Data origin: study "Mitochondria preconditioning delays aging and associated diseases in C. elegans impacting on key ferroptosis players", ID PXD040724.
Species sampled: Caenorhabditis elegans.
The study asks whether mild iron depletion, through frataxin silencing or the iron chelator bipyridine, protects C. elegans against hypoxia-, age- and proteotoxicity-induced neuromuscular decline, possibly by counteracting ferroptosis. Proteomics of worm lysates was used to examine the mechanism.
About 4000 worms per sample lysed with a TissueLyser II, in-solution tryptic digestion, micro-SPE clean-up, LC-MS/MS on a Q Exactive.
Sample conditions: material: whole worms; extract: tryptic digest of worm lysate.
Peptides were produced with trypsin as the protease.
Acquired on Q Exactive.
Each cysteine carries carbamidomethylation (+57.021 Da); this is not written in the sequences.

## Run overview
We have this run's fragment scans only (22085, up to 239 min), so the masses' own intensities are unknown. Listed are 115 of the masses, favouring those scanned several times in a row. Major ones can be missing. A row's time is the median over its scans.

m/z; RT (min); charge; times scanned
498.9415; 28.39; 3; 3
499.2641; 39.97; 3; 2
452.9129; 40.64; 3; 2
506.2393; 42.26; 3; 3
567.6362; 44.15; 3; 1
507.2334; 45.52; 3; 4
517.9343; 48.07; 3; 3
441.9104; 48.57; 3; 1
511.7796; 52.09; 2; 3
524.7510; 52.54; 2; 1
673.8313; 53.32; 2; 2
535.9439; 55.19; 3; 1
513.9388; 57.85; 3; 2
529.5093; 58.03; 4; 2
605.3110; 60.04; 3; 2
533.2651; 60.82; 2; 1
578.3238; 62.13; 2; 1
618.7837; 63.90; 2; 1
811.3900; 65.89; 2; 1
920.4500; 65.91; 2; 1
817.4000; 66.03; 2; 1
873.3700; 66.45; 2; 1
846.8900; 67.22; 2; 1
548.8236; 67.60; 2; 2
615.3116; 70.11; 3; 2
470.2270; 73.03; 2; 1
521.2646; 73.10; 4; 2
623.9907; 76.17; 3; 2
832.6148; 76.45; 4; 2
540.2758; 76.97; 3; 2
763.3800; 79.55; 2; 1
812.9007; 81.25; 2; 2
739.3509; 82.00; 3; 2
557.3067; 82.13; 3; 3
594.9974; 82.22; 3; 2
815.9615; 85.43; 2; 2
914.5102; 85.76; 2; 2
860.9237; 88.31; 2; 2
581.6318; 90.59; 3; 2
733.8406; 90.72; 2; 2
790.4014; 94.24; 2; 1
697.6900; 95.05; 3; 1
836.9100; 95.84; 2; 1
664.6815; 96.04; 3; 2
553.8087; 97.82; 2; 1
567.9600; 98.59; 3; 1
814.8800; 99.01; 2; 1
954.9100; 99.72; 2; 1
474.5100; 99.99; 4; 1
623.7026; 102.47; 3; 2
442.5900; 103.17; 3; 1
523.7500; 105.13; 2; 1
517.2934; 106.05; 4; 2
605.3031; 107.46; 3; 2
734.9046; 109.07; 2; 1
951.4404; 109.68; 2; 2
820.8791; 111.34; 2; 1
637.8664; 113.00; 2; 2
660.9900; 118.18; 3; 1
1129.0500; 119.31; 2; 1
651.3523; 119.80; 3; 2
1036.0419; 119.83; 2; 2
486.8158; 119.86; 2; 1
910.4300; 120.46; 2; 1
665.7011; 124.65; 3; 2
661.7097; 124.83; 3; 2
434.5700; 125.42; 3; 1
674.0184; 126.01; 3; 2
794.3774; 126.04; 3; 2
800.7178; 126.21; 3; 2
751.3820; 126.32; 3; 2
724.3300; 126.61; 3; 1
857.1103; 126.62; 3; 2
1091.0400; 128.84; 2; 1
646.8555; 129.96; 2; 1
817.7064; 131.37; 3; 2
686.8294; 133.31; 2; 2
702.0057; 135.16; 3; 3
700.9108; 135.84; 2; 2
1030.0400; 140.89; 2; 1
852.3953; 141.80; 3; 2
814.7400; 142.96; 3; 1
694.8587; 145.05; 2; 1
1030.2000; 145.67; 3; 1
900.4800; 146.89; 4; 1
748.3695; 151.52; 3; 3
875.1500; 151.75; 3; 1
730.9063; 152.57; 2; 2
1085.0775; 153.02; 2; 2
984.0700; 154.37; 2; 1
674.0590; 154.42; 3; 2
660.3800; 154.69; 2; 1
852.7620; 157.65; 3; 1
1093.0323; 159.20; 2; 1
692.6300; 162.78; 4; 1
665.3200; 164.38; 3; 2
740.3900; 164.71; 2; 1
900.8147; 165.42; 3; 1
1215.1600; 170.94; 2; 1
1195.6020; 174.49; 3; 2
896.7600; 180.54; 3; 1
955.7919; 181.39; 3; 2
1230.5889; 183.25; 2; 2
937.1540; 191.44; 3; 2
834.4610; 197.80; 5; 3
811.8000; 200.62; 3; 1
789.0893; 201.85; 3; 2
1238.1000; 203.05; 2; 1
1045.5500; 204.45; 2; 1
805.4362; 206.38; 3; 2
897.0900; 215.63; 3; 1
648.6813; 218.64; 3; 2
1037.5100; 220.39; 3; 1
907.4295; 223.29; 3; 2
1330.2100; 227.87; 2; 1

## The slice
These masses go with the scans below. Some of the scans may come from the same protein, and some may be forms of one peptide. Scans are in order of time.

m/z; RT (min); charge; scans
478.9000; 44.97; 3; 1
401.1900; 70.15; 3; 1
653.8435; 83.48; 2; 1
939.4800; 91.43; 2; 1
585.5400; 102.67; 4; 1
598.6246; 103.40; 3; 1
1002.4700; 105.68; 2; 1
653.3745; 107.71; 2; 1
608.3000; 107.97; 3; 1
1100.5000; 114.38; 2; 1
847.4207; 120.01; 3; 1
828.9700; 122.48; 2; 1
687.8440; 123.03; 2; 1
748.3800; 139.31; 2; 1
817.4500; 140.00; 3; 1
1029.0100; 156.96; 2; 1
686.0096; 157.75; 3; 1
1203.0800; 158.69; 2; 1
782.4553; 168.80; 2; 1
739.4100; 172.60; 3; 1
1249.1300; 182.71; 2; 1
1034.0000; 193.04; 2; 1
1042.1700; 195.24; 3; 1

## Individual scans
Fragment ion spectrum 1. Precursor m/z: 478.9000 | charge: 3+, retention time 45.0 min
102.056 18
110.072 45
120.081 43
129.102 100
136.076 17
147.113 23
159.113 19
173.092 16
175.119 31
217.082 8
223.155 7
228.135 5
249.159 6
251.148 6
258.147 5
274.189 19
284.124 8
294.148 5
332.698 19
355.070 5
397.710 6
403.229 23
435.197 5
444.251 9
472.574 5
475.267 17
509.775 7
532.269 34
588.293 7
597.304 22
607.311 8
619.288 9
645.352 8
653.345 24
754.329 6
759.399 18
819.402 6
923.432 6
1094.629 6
Annotation: 175.119 (y1 +R), 274.189 (y2 +V), 403.229 (y3 +E), 532.269 (y4 +E), 645.352 (y5 +I), 759.399 (y6 +N), 444.251 (y7++ +K), 509.775 (y8++ +M), 284.124 (b3-H2O), 102.056 (a1), 173.092 (a2)
Proposed peptide: EATDMKNIEEVR, 0.99

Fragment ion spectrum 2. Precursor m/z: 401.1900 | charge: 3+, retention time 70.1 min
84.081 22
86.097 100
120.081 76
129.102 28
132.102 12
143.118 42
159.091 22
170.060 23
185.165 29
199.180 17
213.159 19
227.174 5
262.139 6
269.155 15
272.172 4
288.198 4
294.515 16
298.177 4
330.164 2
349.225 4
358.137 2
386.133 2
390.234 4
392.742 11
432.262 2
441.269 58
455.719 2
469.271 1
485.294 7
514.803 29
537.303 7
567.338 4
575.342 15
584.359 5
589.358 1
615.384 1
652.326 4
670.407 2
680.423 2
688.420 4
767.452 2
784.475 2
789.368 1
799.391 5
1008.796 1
Annotation: 262.139 (y2 +DK), 390.234 (y3 +K), 537.303 (y4 +F), 269.155 (y4++), 652.326 (y5 +D), 799.391 (y6 +F), 129.102 (y1-H2O), 455.719 (y7-H2O++), 84.081 (imm(K-NH3)), 120.081 (imm(F)), 159.091 (imm(W))
Proposed peptide: WSEFDFKDK, 0.99

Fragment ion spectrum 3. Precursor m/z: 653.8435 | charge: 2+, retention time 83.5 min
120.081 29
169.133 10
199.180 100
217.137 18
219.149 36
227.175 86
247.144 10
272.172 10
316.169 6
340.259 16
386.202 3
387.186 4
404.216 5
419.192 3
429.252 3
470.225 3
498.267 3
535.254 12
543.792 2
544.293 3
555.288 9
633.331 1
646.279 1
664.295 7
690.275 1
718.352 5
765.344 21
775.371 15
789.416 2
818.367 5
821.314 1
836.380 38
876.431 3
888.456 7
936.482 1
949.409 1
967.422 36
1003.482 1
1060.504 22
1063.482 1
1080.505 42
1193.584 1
Annotation: 404.216 (y3 +QEK), 535.254 (y4 +M), 664.295 (y5 +E), 765.344 (y6 +T), 836.380 (y7 +A), 967.422 (y8 +M), 1080.505 (y9 +I), 1193.584 (y10 +I), 227.175 (b2 +II), 340.259 (b3 +I), 386.202 (y3-H2O), 387.186 (y3-NH3), 646.279 (y5-H2O), 818.367 (y7-H2O), 949.409 (y8-H2O), 1063.482 (y9-NH3), 199.180 (a2), 316.169 (int(IMA)), 429.252 (int(IIMA))
Proposed peptide: IIIMATEMQEK, 0.99

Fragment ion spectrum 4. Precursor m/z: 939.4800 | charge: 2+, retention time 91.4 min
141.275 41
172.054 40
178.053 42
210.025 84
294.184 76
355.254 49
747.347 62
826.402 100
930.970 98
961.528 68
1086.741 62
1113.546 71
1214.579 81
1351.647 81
Annotation: 294.184 (y2 +FK), 826.402 (y7), 1113.546 (y10 +STV), 1214.579 (y11 +T), 1351.647 (y12 +H), 930.970 (precursor-NH3++)
Proposed peptide: IIGSGVHTSTVMNGMVFK, 0.90

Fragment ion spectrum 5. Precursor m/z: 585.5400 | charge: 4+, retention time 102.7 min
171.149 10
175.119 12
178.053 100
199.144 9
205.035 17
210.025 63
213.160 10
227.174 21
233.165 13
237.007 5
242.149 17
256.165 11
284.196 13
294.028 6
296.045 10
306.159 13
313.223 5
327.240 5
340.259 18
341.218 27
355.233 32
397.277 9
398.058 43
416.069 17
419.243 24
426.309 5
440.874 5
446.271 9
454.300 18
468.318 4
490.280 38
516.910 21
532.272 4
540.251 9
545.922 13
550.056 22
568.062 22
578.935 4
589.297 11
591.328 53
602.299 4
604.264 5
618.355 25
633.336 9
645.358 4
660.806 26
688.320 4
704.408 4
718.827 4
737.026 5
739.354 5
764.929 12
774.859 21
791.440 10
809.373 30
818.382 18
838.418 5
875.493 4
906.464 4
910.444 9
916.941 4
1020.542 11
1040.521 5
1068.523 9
Annotation: 175.119 (y1 +R), 306.159 (y2 +M), 419.243 (y3 +L), 490.280 (y4 +A), 591.328 (y5 +T), 704.408 (y6 +L), 791.440 (y7 +S), 906.464 (y8 +D), 1068.523 (b9), 660.806 (b11++ +HD), 440.874 (b11+++), 774.859 (b13++ +LD), 516.910 (b13+++), 818.382 (b14++ +S), 545.922 (b14+++), 809.373 (b14-H2O++), 233.165 (a2), 1040.521 (a9)
Proposed peptide: IFERDHGNVHDLDSLTALMR, 0.90

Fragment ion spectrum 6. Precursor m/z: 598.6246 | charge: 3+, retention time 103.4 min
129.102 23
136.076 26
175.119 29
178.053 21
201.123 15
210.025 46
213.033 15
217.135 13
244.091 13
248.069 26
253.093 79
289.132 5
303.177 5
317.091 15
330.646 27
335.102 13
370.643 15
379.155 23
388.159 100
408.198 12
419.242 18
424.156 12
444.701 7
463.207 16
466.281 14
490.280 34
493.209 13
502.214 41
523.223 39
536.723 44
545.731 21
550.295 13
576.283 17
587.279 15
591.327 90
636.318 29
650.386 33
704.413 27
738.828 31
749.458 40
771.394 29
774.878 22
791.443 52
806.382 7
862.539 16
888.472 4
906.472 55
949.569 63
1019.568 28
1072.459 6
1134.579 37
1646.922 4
Compared with scan 5, the neutral mass is about 545.28 Da lighter. Shared peaks include that scan's y1, y3, y4, y5, y6, y7 and y8. Moved by the same mass, divided by the ion's charge: that scan's b11++ to 388.159 (b7++ here), b13++ to 502.214 (b9++ here), b14++ to 545.731 (b10++ here).
Annotation: 175.119 (y1 +R), 419.242 (y3 +LM), 490.280 (y4 +A), 591.327 (y5 +T), 704.413 (y6 +L), 791.443 (y7 +S), 906.472 (y8 +D), 1134.579 (y10 +DL), 636.318 (y11++ +H), 771.394 (y14++ +GNV), 253.093 (b2 +DH), 424.156 (b4 +GN), 523.223 (b5 +V), 330.646 (b6++ +H), 388.159 (b7++ +D), 444.701 (b8++ +L), 502.214 (b9++ +D), 545.731 (b10++ +S), 289.132 (y2-NH3), 379.155 (b7-H2O++), 493.209 (b9-H2O++), 536.723 (b10-H2O++), 201.123 (int(SL)), 408.198 (int(HGNV))
Proposed peptide: DHGNVHDLDSLTALMR, 0.99

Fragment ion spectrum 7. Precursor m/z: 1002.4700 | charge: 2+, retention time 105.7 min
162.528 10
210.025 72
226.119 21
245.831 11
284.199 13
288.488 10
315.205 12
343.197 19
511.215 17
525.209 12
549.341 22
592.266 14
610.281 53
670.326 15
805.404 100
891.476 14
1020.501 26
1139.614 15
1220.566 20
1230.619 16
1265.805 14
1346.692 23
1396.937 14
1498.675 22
Annotation: 805.404 (y7), 1020.501 (y9 +SQ), 1220.566 (y11 +EA), 1498.675 (y13 +DY), 343.197 (b4), 226.119 (b3-H2O), 315.205 (a4)
Proposed peptide: ATAVYDYEASQPDELGFK, 0.90

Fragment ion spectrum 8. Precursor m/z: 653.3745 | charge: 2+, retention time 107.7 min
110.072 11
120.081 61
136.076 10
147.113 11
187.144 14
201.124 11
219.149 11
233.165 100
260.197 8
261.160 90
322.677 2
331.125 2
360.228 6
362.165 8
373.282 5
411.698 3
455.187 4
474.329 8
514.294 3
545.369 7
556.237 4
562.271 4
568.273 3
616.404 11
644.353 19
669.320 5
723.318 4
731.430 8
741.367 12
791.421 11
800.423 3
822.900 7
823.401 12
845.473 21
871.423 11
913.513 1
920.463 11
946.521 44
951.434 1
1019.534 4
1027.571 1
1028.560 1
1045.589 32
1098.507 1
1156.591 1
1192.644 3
Annotation: 147.113 (y1 +K), 260.197 (y2 +L), 373.282 (y3 +I), 474.329 (y4 +T), 545.369 (y5 +A), 616.404 (y6 +A), 731.430 (y7 +D), 845.473 (y8 +N), 946.521 (y9 +T), 1045.589 (y10 +V), 261.160 (b2 +LF), 360.228 (b3 +V), 1027.571 (y10-H2O), 514.294 (y10-H2O++), 233.165 (a2), 201.124 (int(VT)), 331.125 (int(TND)), 120.081 (imm(F))
Proposed peptide: LFVTNDAATILK, 0.99
Probably mixed in: LTPYGGPNHVEFPAPFGR, 3+, precursor 652.66. Ions: 644.353 (y6), 791.421 (y7), 920.463 (y8), 1019.534 (y9), 1156.591 (y10)

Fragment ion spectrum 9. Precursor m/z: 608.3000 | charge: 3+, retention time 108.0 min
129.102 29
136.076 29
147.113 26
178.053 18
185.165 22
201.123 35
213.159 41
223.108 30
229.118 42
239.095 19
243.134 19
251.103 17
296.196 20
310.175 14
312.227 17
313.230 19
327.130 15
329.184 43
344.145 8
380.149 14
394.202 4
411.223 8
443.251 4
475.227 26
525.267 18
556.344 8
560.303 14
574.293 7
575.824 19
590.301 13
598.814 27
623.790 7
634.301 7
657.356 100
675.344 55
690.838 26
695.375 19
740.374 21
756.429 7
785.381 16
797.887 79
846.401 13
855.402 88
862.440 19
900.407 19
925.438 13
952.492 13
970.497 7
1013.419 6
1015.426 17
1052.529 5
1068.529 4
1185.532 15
Annotation: 147.113 (y1 +K), 310.175 (y2 +Y), 411.223 (y3 +T), 525.267 (y4 +N), 695.375 (y6 +AV), 690.838 (y12++), 740.374 (y13++ +V), 797.887 (y14++ +D), 855.402 (y15++ +D), 229.118 (b2 +ID), 344.145 (b3 +D), 129.102 (y1-H2O), 846.401 (y15-H2O++), 201.123 (a2), 136.076 (imm(Y))
Proposed peptide: IDDVERAVDDAVNTYK, 0.99

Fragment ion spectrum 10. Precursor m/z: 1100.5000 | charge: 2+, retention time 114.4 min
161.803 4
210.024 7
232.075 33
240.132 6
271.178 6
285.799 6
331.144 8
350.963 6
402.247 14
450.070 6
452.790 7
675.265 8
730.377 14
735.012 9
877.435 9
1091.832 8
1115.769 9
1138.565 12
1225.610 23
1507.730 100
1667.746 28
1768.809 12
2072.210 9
Annotation: 402.247 (y3 +NIR), 730.377 (y6 +NVD), 1138.565 (y9 +FNF), 1225.610 (y10 +S), 1507.730 (y13 +PAN), 1667.746 (y14 +C), 1768.809 (y15 +T), 232.075 (b2 +AC), 331.144 (b3 +V), 271.178 (y2-NH3), 675.265 (b6-H2O)
Proposed peptide: ACVTTCPANSFNFNVDNIR, 0.99

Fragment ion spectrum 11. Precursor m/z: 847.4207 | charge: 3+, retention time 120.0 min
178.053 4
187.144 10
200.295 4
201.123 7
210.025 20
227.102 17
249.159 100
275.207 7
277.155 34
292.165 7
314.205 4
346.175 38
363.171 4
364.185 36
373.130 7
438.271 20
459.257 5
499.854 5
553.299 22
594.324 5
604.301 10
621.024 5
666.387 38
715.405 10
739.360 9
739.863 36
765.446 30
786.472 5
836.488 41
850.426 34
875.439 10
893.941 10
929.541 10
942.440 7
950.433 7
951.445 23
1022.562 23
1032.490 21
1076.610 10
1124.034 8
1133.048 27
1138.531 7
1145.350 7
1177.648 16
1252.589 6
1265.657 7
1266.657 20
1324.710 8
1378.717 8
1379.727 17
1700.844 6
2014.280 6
Annotation: 275.207 (y2 +KK), 438.271 (y3 +Y), 553.299 (y4 +D), 666.387 (y5 +L), 765.446 (y6 +V), 836.488 (y7 +A), 1022.562 (y8 +W), 1378.717 (y11 +NNQ), 850.426 (y14++ +GTY), 893.941 (y15++ +S), 1032.490 (y17++ +YN), 277.155 (b2 +LY), 364.185 (b3 +S), 942.440 (y16-NH3++), 1124.034 (y19-NH3++), 346.175 (b3-H2O), 459.257 (b4-H2O), 249.159 (a2), 201.123 (int(SL)), 292.165 (int(YK))
Proposed peptide: LYSLYNSGTYNNQWAVLDYKK, 0.99

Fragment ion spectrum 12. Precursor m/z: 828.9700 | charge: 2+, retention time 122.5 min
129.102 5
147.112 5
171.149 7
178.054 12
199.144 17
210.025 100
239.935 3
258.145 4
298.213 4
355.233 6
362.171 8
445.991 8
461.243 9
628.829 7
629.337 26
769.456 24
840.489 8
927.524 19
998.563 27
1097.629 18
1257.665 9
Annotation: 147.112 (y1 +K), 769.456 (y7), 840.489 (y8 +A), 927.524 (y9 +S), 998.563 (y10 +A), 1097.629 (y11 +V), 199.144 (b2 +VV), 298.213 (b3 +V), 129.102 (y1-H2O), 171.149 (a2), 258.145 (int(VAS)), 362.171 (int(VDF))
Proposed peptide: VVVDFVASAPNQLGIK, 0.99

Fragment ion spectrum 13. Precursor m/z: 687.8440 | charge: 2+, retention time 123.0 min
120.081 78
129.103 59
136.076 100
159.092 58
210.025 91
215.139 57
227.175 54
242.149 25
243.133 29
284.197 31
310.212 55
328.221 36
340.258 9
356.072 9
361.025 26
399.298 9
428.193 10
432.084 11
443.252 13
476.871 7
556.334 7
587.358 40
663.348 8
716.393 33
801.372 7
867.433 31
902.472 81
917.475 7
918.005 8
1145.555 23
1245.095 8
Annotation: 587.358 (y5), 716.393 (y6 +E), 902.472 (y7 +W), 1145.555 (y9 +GW), 159.092 (imm(W))
Proposed peptide: SAAGWWEGELIR, 0.90

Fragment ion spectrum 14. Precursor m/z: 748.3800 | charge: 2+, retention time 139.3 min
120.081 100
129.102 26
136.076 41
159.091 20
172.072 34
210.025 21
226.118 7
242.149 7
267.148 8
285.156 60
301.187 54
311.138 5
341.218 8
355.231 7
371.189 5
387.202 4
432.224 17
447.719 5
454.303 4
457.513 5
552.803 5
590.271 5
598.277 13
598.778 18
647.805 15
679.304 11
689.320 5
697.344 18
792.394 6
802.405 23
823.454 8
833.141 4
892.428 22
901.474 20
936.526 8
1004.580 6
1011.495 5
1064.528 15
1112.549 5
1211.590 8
Annotation: 301.187 (y3 +PGK), 689.320 (y6 +EQM), 802.405 (y7 +L), 901.474 (y8 +V), 1211.590 (y10 +FY), 172.072 (b2 +NG), 285.156 (b3 +L), 432.224 (b4 +F), 1064.528 (b9), 129.102 (y1-H2O), 267.148 (b3-H2O), 311.138 (int(FY)), 371.189 (int(LEQ)), 120.081 (imm(F)), 136.076 (imm(Y))
Proposed peptide: NGLFYVLEQMPGK, 0.99

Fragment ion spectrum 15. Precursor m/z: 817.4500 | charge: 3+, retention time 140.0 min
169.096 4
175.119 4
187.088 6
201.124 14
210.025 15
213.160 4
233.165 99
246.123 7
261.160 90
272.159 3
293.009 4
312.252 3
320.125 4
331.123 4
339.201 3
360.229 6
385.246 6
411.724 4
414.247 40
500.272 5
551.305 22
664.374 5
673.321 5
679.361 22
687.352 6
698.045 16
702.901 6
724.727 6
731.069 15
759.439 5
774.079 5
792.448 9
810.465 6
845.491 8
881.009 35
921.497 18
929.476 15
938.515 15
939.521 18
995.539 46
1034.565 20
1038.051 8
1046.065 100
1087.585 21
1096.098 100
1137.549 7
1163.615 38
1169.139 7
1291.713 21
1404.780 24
Against scan 8, this peptide measures about 1144.59 Da heavier. Recurring here: scan 8's b2 and b3. Shifted by that mass: that scan's y1 to 1291.713 (y11 here), y2 to 1404.780 (y12 here).
Annotation: 175.119 (y1 +R), 414.247 (y4 +PAA), 551.305 (y5 +H), 679.361 (y6 +Q), 792.448 (y7 +I), 921.497 (y8 +E), 1034.565 (y9 +L), 1163.615 (y10 +E), 1291.713 (y11 +K), 1404.780 (y12 +L), 702.901 (y12++), 759.439 (y13++ +I), 845.491 (y15++ +AT), 881.009 (y16++ +A), 938.515 (y17++ +D), 995.539 (y18++ +N), 1046.065 (y19++ +T), 1169.139 (y21++ +FV), 261.160 (b2 +LF), 360.229 (b3 +V), 673.321 (b6-NH3), 233.165 (a2), 169.096 (int(PA)), 201.124 (int(VT)), 331.123 (int(TND)), 500.272 (int(KELE))
Proposed peptide: LFVTNDAATILKELEIQHPAAR, 0.99

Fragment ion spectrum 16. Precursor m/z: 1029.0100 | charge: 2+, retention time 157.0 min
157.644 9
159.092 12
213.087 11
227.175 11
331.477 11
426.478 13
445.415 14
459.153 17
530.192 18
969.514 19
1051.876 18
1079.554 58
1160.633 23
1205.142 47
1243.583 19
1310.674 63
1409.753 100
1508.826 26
Annotation: 969.514 (y8), 1310.674 (y11 +NNI), 1409.753 (y12 +V), 1508.826 (y13 +V), 213.087 (b2-H2O), 459.153 (b4-H2O), 530.192 (b5-H2O)
Proposed peptide: ETMDAVVNNIFDLYAGKR picked at isotope +1, 0.60; alternatively other, 0.40

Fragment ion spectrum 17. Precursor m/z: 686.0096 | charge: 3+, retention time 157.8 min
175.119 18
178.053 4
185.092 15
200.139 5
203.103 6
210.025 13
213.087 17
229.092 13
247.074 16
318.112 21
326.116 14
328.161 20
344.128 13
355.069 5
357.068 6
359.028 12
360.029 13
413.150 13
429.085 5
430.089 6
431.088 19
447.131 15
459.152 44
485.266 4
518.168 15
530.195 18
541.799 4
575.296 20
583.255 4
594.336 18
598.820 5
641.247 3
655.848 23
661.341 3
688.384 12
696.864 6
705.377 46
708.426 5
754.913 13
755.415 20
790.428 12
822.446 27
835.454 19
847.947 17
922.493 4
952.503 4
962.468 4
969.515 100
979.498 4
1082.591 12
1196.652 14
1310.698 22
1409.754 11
Annotation: 175.119 (y1 +R), 594.336 (y5), 822.446 (y7 +DL), 969.515 (y8 +F), 485.266 (y8++), 1082.591 (y9 +I), 541.799 (y9++), 1196.652 (y10 +N), 598.820 (y10++), 1310.698 (y11 +N), 655.848 (y11++), 1409.754 (y12 +V), 705.377 (y12++), 754.913 (y13++ +V), 790.428 (y14++ +A), 847.947 (y15++ +D), 952.503 (y8-NH3), 696.864 (y12-NH3++), 213.087 (b2-H2O), 344.128 (b3-H2O), 459.152 (b4-H2O), 530.195 (b5-H2O), 203.103 (a2), 229.092 (int(NN)), 247.074 (int(MD)), 318.112 (int(MDA)), 328.161 (int(VNN)), 755.415 (y13++ iso1)
Proposed peptide: ETMDAVVNNIFDLYAGKR, 0.99

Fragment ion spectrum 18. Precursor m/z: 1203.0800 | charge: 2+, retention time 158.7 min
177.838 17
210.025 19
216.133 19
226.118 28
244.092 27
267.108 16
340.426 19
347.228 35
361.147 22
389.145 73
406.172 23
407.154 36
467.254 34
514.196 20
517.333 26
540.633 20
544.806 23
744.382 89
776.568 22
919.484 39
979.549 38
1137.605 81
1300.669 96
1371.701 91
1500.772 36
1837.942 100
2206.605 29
Annotation: 347.228 (y3 +LSK), 517.333 (y5 +GL), 979.549 (y9), 1137.605 (y11 +SA), 1300.669 (y12 +Y), 1371.701 (y13 +A), 1837.942 (y17), 919.484 (y17++), 244.092 (b2 +EN), 407.154 (b3 +Y), 216.133 (y2-H2O), 389.145 (b3-H2O), 226.118 (int(PQ))
Proposed peptide: ENYCPQLQAYSAGYLEGLLSK picked at isotope +1, 0.90

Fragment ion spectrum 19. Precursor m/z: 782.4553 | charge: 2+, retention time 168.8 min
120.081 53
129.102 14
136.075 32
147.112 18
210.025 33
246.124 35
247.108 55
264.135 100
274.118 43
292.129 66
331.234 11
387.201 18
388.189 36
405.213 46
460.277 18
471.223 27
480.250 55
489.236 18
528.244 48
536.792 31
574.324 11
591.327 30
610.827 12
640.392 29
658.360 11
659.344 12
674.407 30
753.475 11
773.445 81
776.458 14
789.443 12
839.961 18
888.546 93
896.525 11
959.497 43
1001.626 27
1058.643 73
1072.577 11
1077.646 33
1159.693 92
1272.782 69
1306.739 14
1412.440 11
Annotation: 147.112 (y1 +K), 331.234 (y3 +AI), 460.277 (y4 +E), 674.407 (y6 +TL), 888.546 (y8 +LT), 1001.626 (y9 +L), 1058.643 (y10 +G), 1159.693 (y11 +T), 1272.782 (y12 +L), 292.129 (b2 +QY), 405.213 (b3 +L), 789.443 (b7), 129.102 (y1-H2O), 274.118 (b2-H2O), 387.201 (b3-H2O), 388.189 (b3-NH3), 489.236 (b4-NH3), 658.360 (b6-H2O), 659.344 (b6-NH3), 264.135 (a2), 773.445 (precursor-H2O++), 136.075 (imm(Y))
Proposed peptide: QYLTGLLTTLEAIK, 0.99

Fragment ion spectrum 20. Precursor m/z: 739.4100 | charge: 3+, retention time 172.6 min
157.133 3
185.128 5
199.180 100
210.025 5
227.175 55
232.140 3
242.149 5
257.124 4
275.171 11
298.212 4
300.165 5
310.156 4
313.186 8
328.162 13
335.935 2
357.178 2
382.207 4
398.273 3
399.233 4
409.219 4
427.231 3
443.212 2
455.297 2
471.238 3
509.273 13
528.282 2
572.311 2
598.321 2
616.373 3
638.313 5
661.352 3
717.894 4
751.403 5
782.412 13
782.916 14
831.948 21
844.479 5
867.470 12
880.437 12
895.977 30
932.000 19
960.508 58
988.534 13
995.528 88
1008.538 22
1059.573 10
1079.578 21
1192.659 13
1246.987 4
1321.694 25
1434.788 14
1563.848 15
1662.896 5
Annotation: 275.171 (y3 +GAK), 509.273 (y5 +SF), 638.313 (y6 +E), 751.403 (y7 +I), 880.437 (y8 +E), 1008.538 (y9 +K), 1079.578 (y10 +A), 1192.659 (y11 +L), 1321.694 (y12 +E), 661.352 (y12++), 1434.788 (y13 +I), 717.894 (y13++), 1563.848 (y14 +E), 782.412 (y14++), 1662.896 (y15 +V), 831.948 (y15++), 867.470 (y16++ +A), 895.977 (y17++ +G), 995.528 (y20++ +AGA), 227.175 (b2 +LL), 298.212 (b3 +A), 199.180 (a2), 157.133 (int(LA-CO)), 185.128 (int(LA)), 242.149 (int(LAG)), 257.124 (int(AGAG)), 313.186 (int(LAGA)), 357.178 (int(GAVE)), 782.916 (y14++ iso1)
Proposed peptide: LLAGAGAVEIELAKEIESFGAK, 0.99

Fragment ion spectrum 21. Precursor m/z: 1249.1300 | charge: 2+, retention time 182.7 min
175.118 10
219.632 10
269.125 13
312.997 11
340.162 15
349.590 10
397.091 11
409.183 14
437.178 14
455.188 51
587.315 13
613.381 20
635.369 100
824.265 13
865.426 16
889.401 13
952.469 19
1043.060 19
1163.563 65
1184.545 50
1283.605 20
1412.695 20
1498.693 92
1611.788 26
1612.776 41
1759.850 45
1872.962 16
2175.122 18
Annotation: 175.118 (y1 +R), 865.426 (y7), 952.469 (y8 +S), 1184.545 (y10 +TM), 1283.605 (y11 +V), 1498.693 (y13 +SQ), 1611.788 (y14 +I), 1163.563 (y21++), 340.162 (int(APGN))
Proposed peptide: VAPGNADLFISQVTMSGFQNMLR picked at isotope +1, 0.90

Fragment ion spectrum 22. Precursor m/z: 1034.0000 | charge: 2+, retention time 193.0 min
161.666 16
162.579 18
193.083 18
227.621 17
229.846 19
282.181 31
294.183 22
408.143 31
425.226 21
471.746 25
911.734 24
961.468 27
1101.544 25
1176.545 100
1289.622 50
Annotation: 294.183 (y2 +FK), 425.226 (y3 +M), 961.468 (y7), 1176.545 (y9 +SQ), 1289.622 (y10 +I), 282.181 (b3-H2O), 408.143 (int(DEY))
Proposed peptide: LSVDEYAISQYMIEMFK, 0.90

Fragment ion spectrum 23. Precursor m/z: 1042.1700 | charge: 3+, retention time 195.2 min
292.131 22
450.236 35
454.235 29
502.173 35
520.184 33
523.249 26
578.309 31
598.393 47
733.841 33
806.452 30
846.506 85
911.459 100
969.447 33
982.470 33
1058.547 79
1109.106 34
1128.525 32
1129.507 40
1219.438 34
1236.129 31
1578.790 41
Annotation: 450.236 (y4), 911.459 (y8), 1058.547 (y9 +F)
Proposed peptide: IANENASRDPVIYYWCLFYAVQTAMK picked at isotope +1, 0.25; alternatively IAN[Deamidated]ENASRDPVIYYWCLFYAVQTAMK, 0.20; alternatively IANEN[Deamidated]ASRDPVIYYWCLFYAVQTAMK, 0.15; alternatively other, 0.40

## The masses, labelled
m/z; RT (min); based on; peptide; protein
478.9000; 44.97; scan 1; EATDMKNIEEVR; cct-8
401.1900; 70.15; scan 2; WSEFDFKDK; F09B12.3
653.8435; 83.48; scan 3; IIIMATEMQEK; cct-8
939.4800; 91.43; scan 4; IIGSGVHTSTVMNGMVFK; cct-8
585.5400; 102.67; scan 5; IFERDHGNVHDLDSLTALMR; F09B12.3
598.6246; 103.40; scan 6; DHGNVHDLDSLTALMR; F09B12.3
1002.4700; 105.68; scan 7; ATAVYDYEASQPDELGFK; itsn-1
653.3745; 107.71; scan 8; LFVTNDAATILK; cct-8
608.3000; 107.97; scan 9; IDDVERAVDDAVNTYK; cct-8
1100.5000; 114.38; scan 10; ACVTTCPANSFNFNVDNIR; cct-8
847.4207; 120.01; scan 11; LYSLYNSGTYNNQWAVLDYKK; F09B12.3
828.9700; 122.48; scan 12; VVVDFVASAPNQLGIK; itsn-1
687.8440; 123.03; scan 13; SAAGWWEGELIR; itsn-1
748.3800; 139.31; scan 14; NGLFYVLEQMPGK; F09B12.3
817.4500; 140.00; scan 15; LFVTNDAATILKELEIQHPAAR; cct-8
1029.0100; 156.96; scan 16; ETMDAVVNNIFDLYAGKR picked at isotope +1 (uncertain); cct-8, if the peptide is right
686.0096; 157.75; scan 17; ETMDAVVNNIFDLYAGKR; cct-8
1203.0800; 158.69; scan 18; ENYCPQLQAYSAGYLEGLLSK picked at isotope +1; F09B12.3
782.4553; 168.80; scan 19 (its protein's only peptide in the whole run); QYLTGLLTTLEAIK; Vacuolar protein sorting-associated protein VTA1 homolog (O45812) (rests on one peptide)
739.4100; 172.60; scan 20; LLAGAGAVEIELAKEIESFGAK; cct-8
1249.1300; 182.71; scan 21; VAPGNADLFISQVTMSGFQNMLR picked at isotope +1; F09B12.3
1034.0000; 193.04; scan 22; LSVDEYAISQYMIEMFK; itsn-1
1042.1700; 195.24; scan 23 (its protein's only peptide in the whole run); IANENASRDPVIYYWCLFYAVQTAMK picked at isotope +1 (only a guess); Vacuolar protein sorting-associated protein VTA1 homolog (O45812), if the peptide is right (rests on one peptide)

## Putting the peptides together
- Scans 1, 3, 4, 8, 9, 10, 15, 17 and 20: 9 peptides of T-complex protein 1 subunit theta (cct-8, Q9N358). These scans cover residues 62-94, 149-160, 185-203, 207-224, 385-400, 408-429 and 486-503 of its 548 residues. Scan 16 may belong here too.
- Scans 2, 5, 6, 11, 14, 18 and 21: 7 peptides of Putative phospholipase B-like 2 (F09B12.3, O62146). These scans cover residues 104-124, 244-266, 353-373, 383-395, 449-468 and 549-557 of its 582 residues.
- Scans 7, 12, 13 and 22: 4 peptides of Intersectin-1 (itsn-1, A0A0K3AS36). These scans cover residues 229-245, 968-983, 994-1005 and 1032-1049 of its 1087 residues.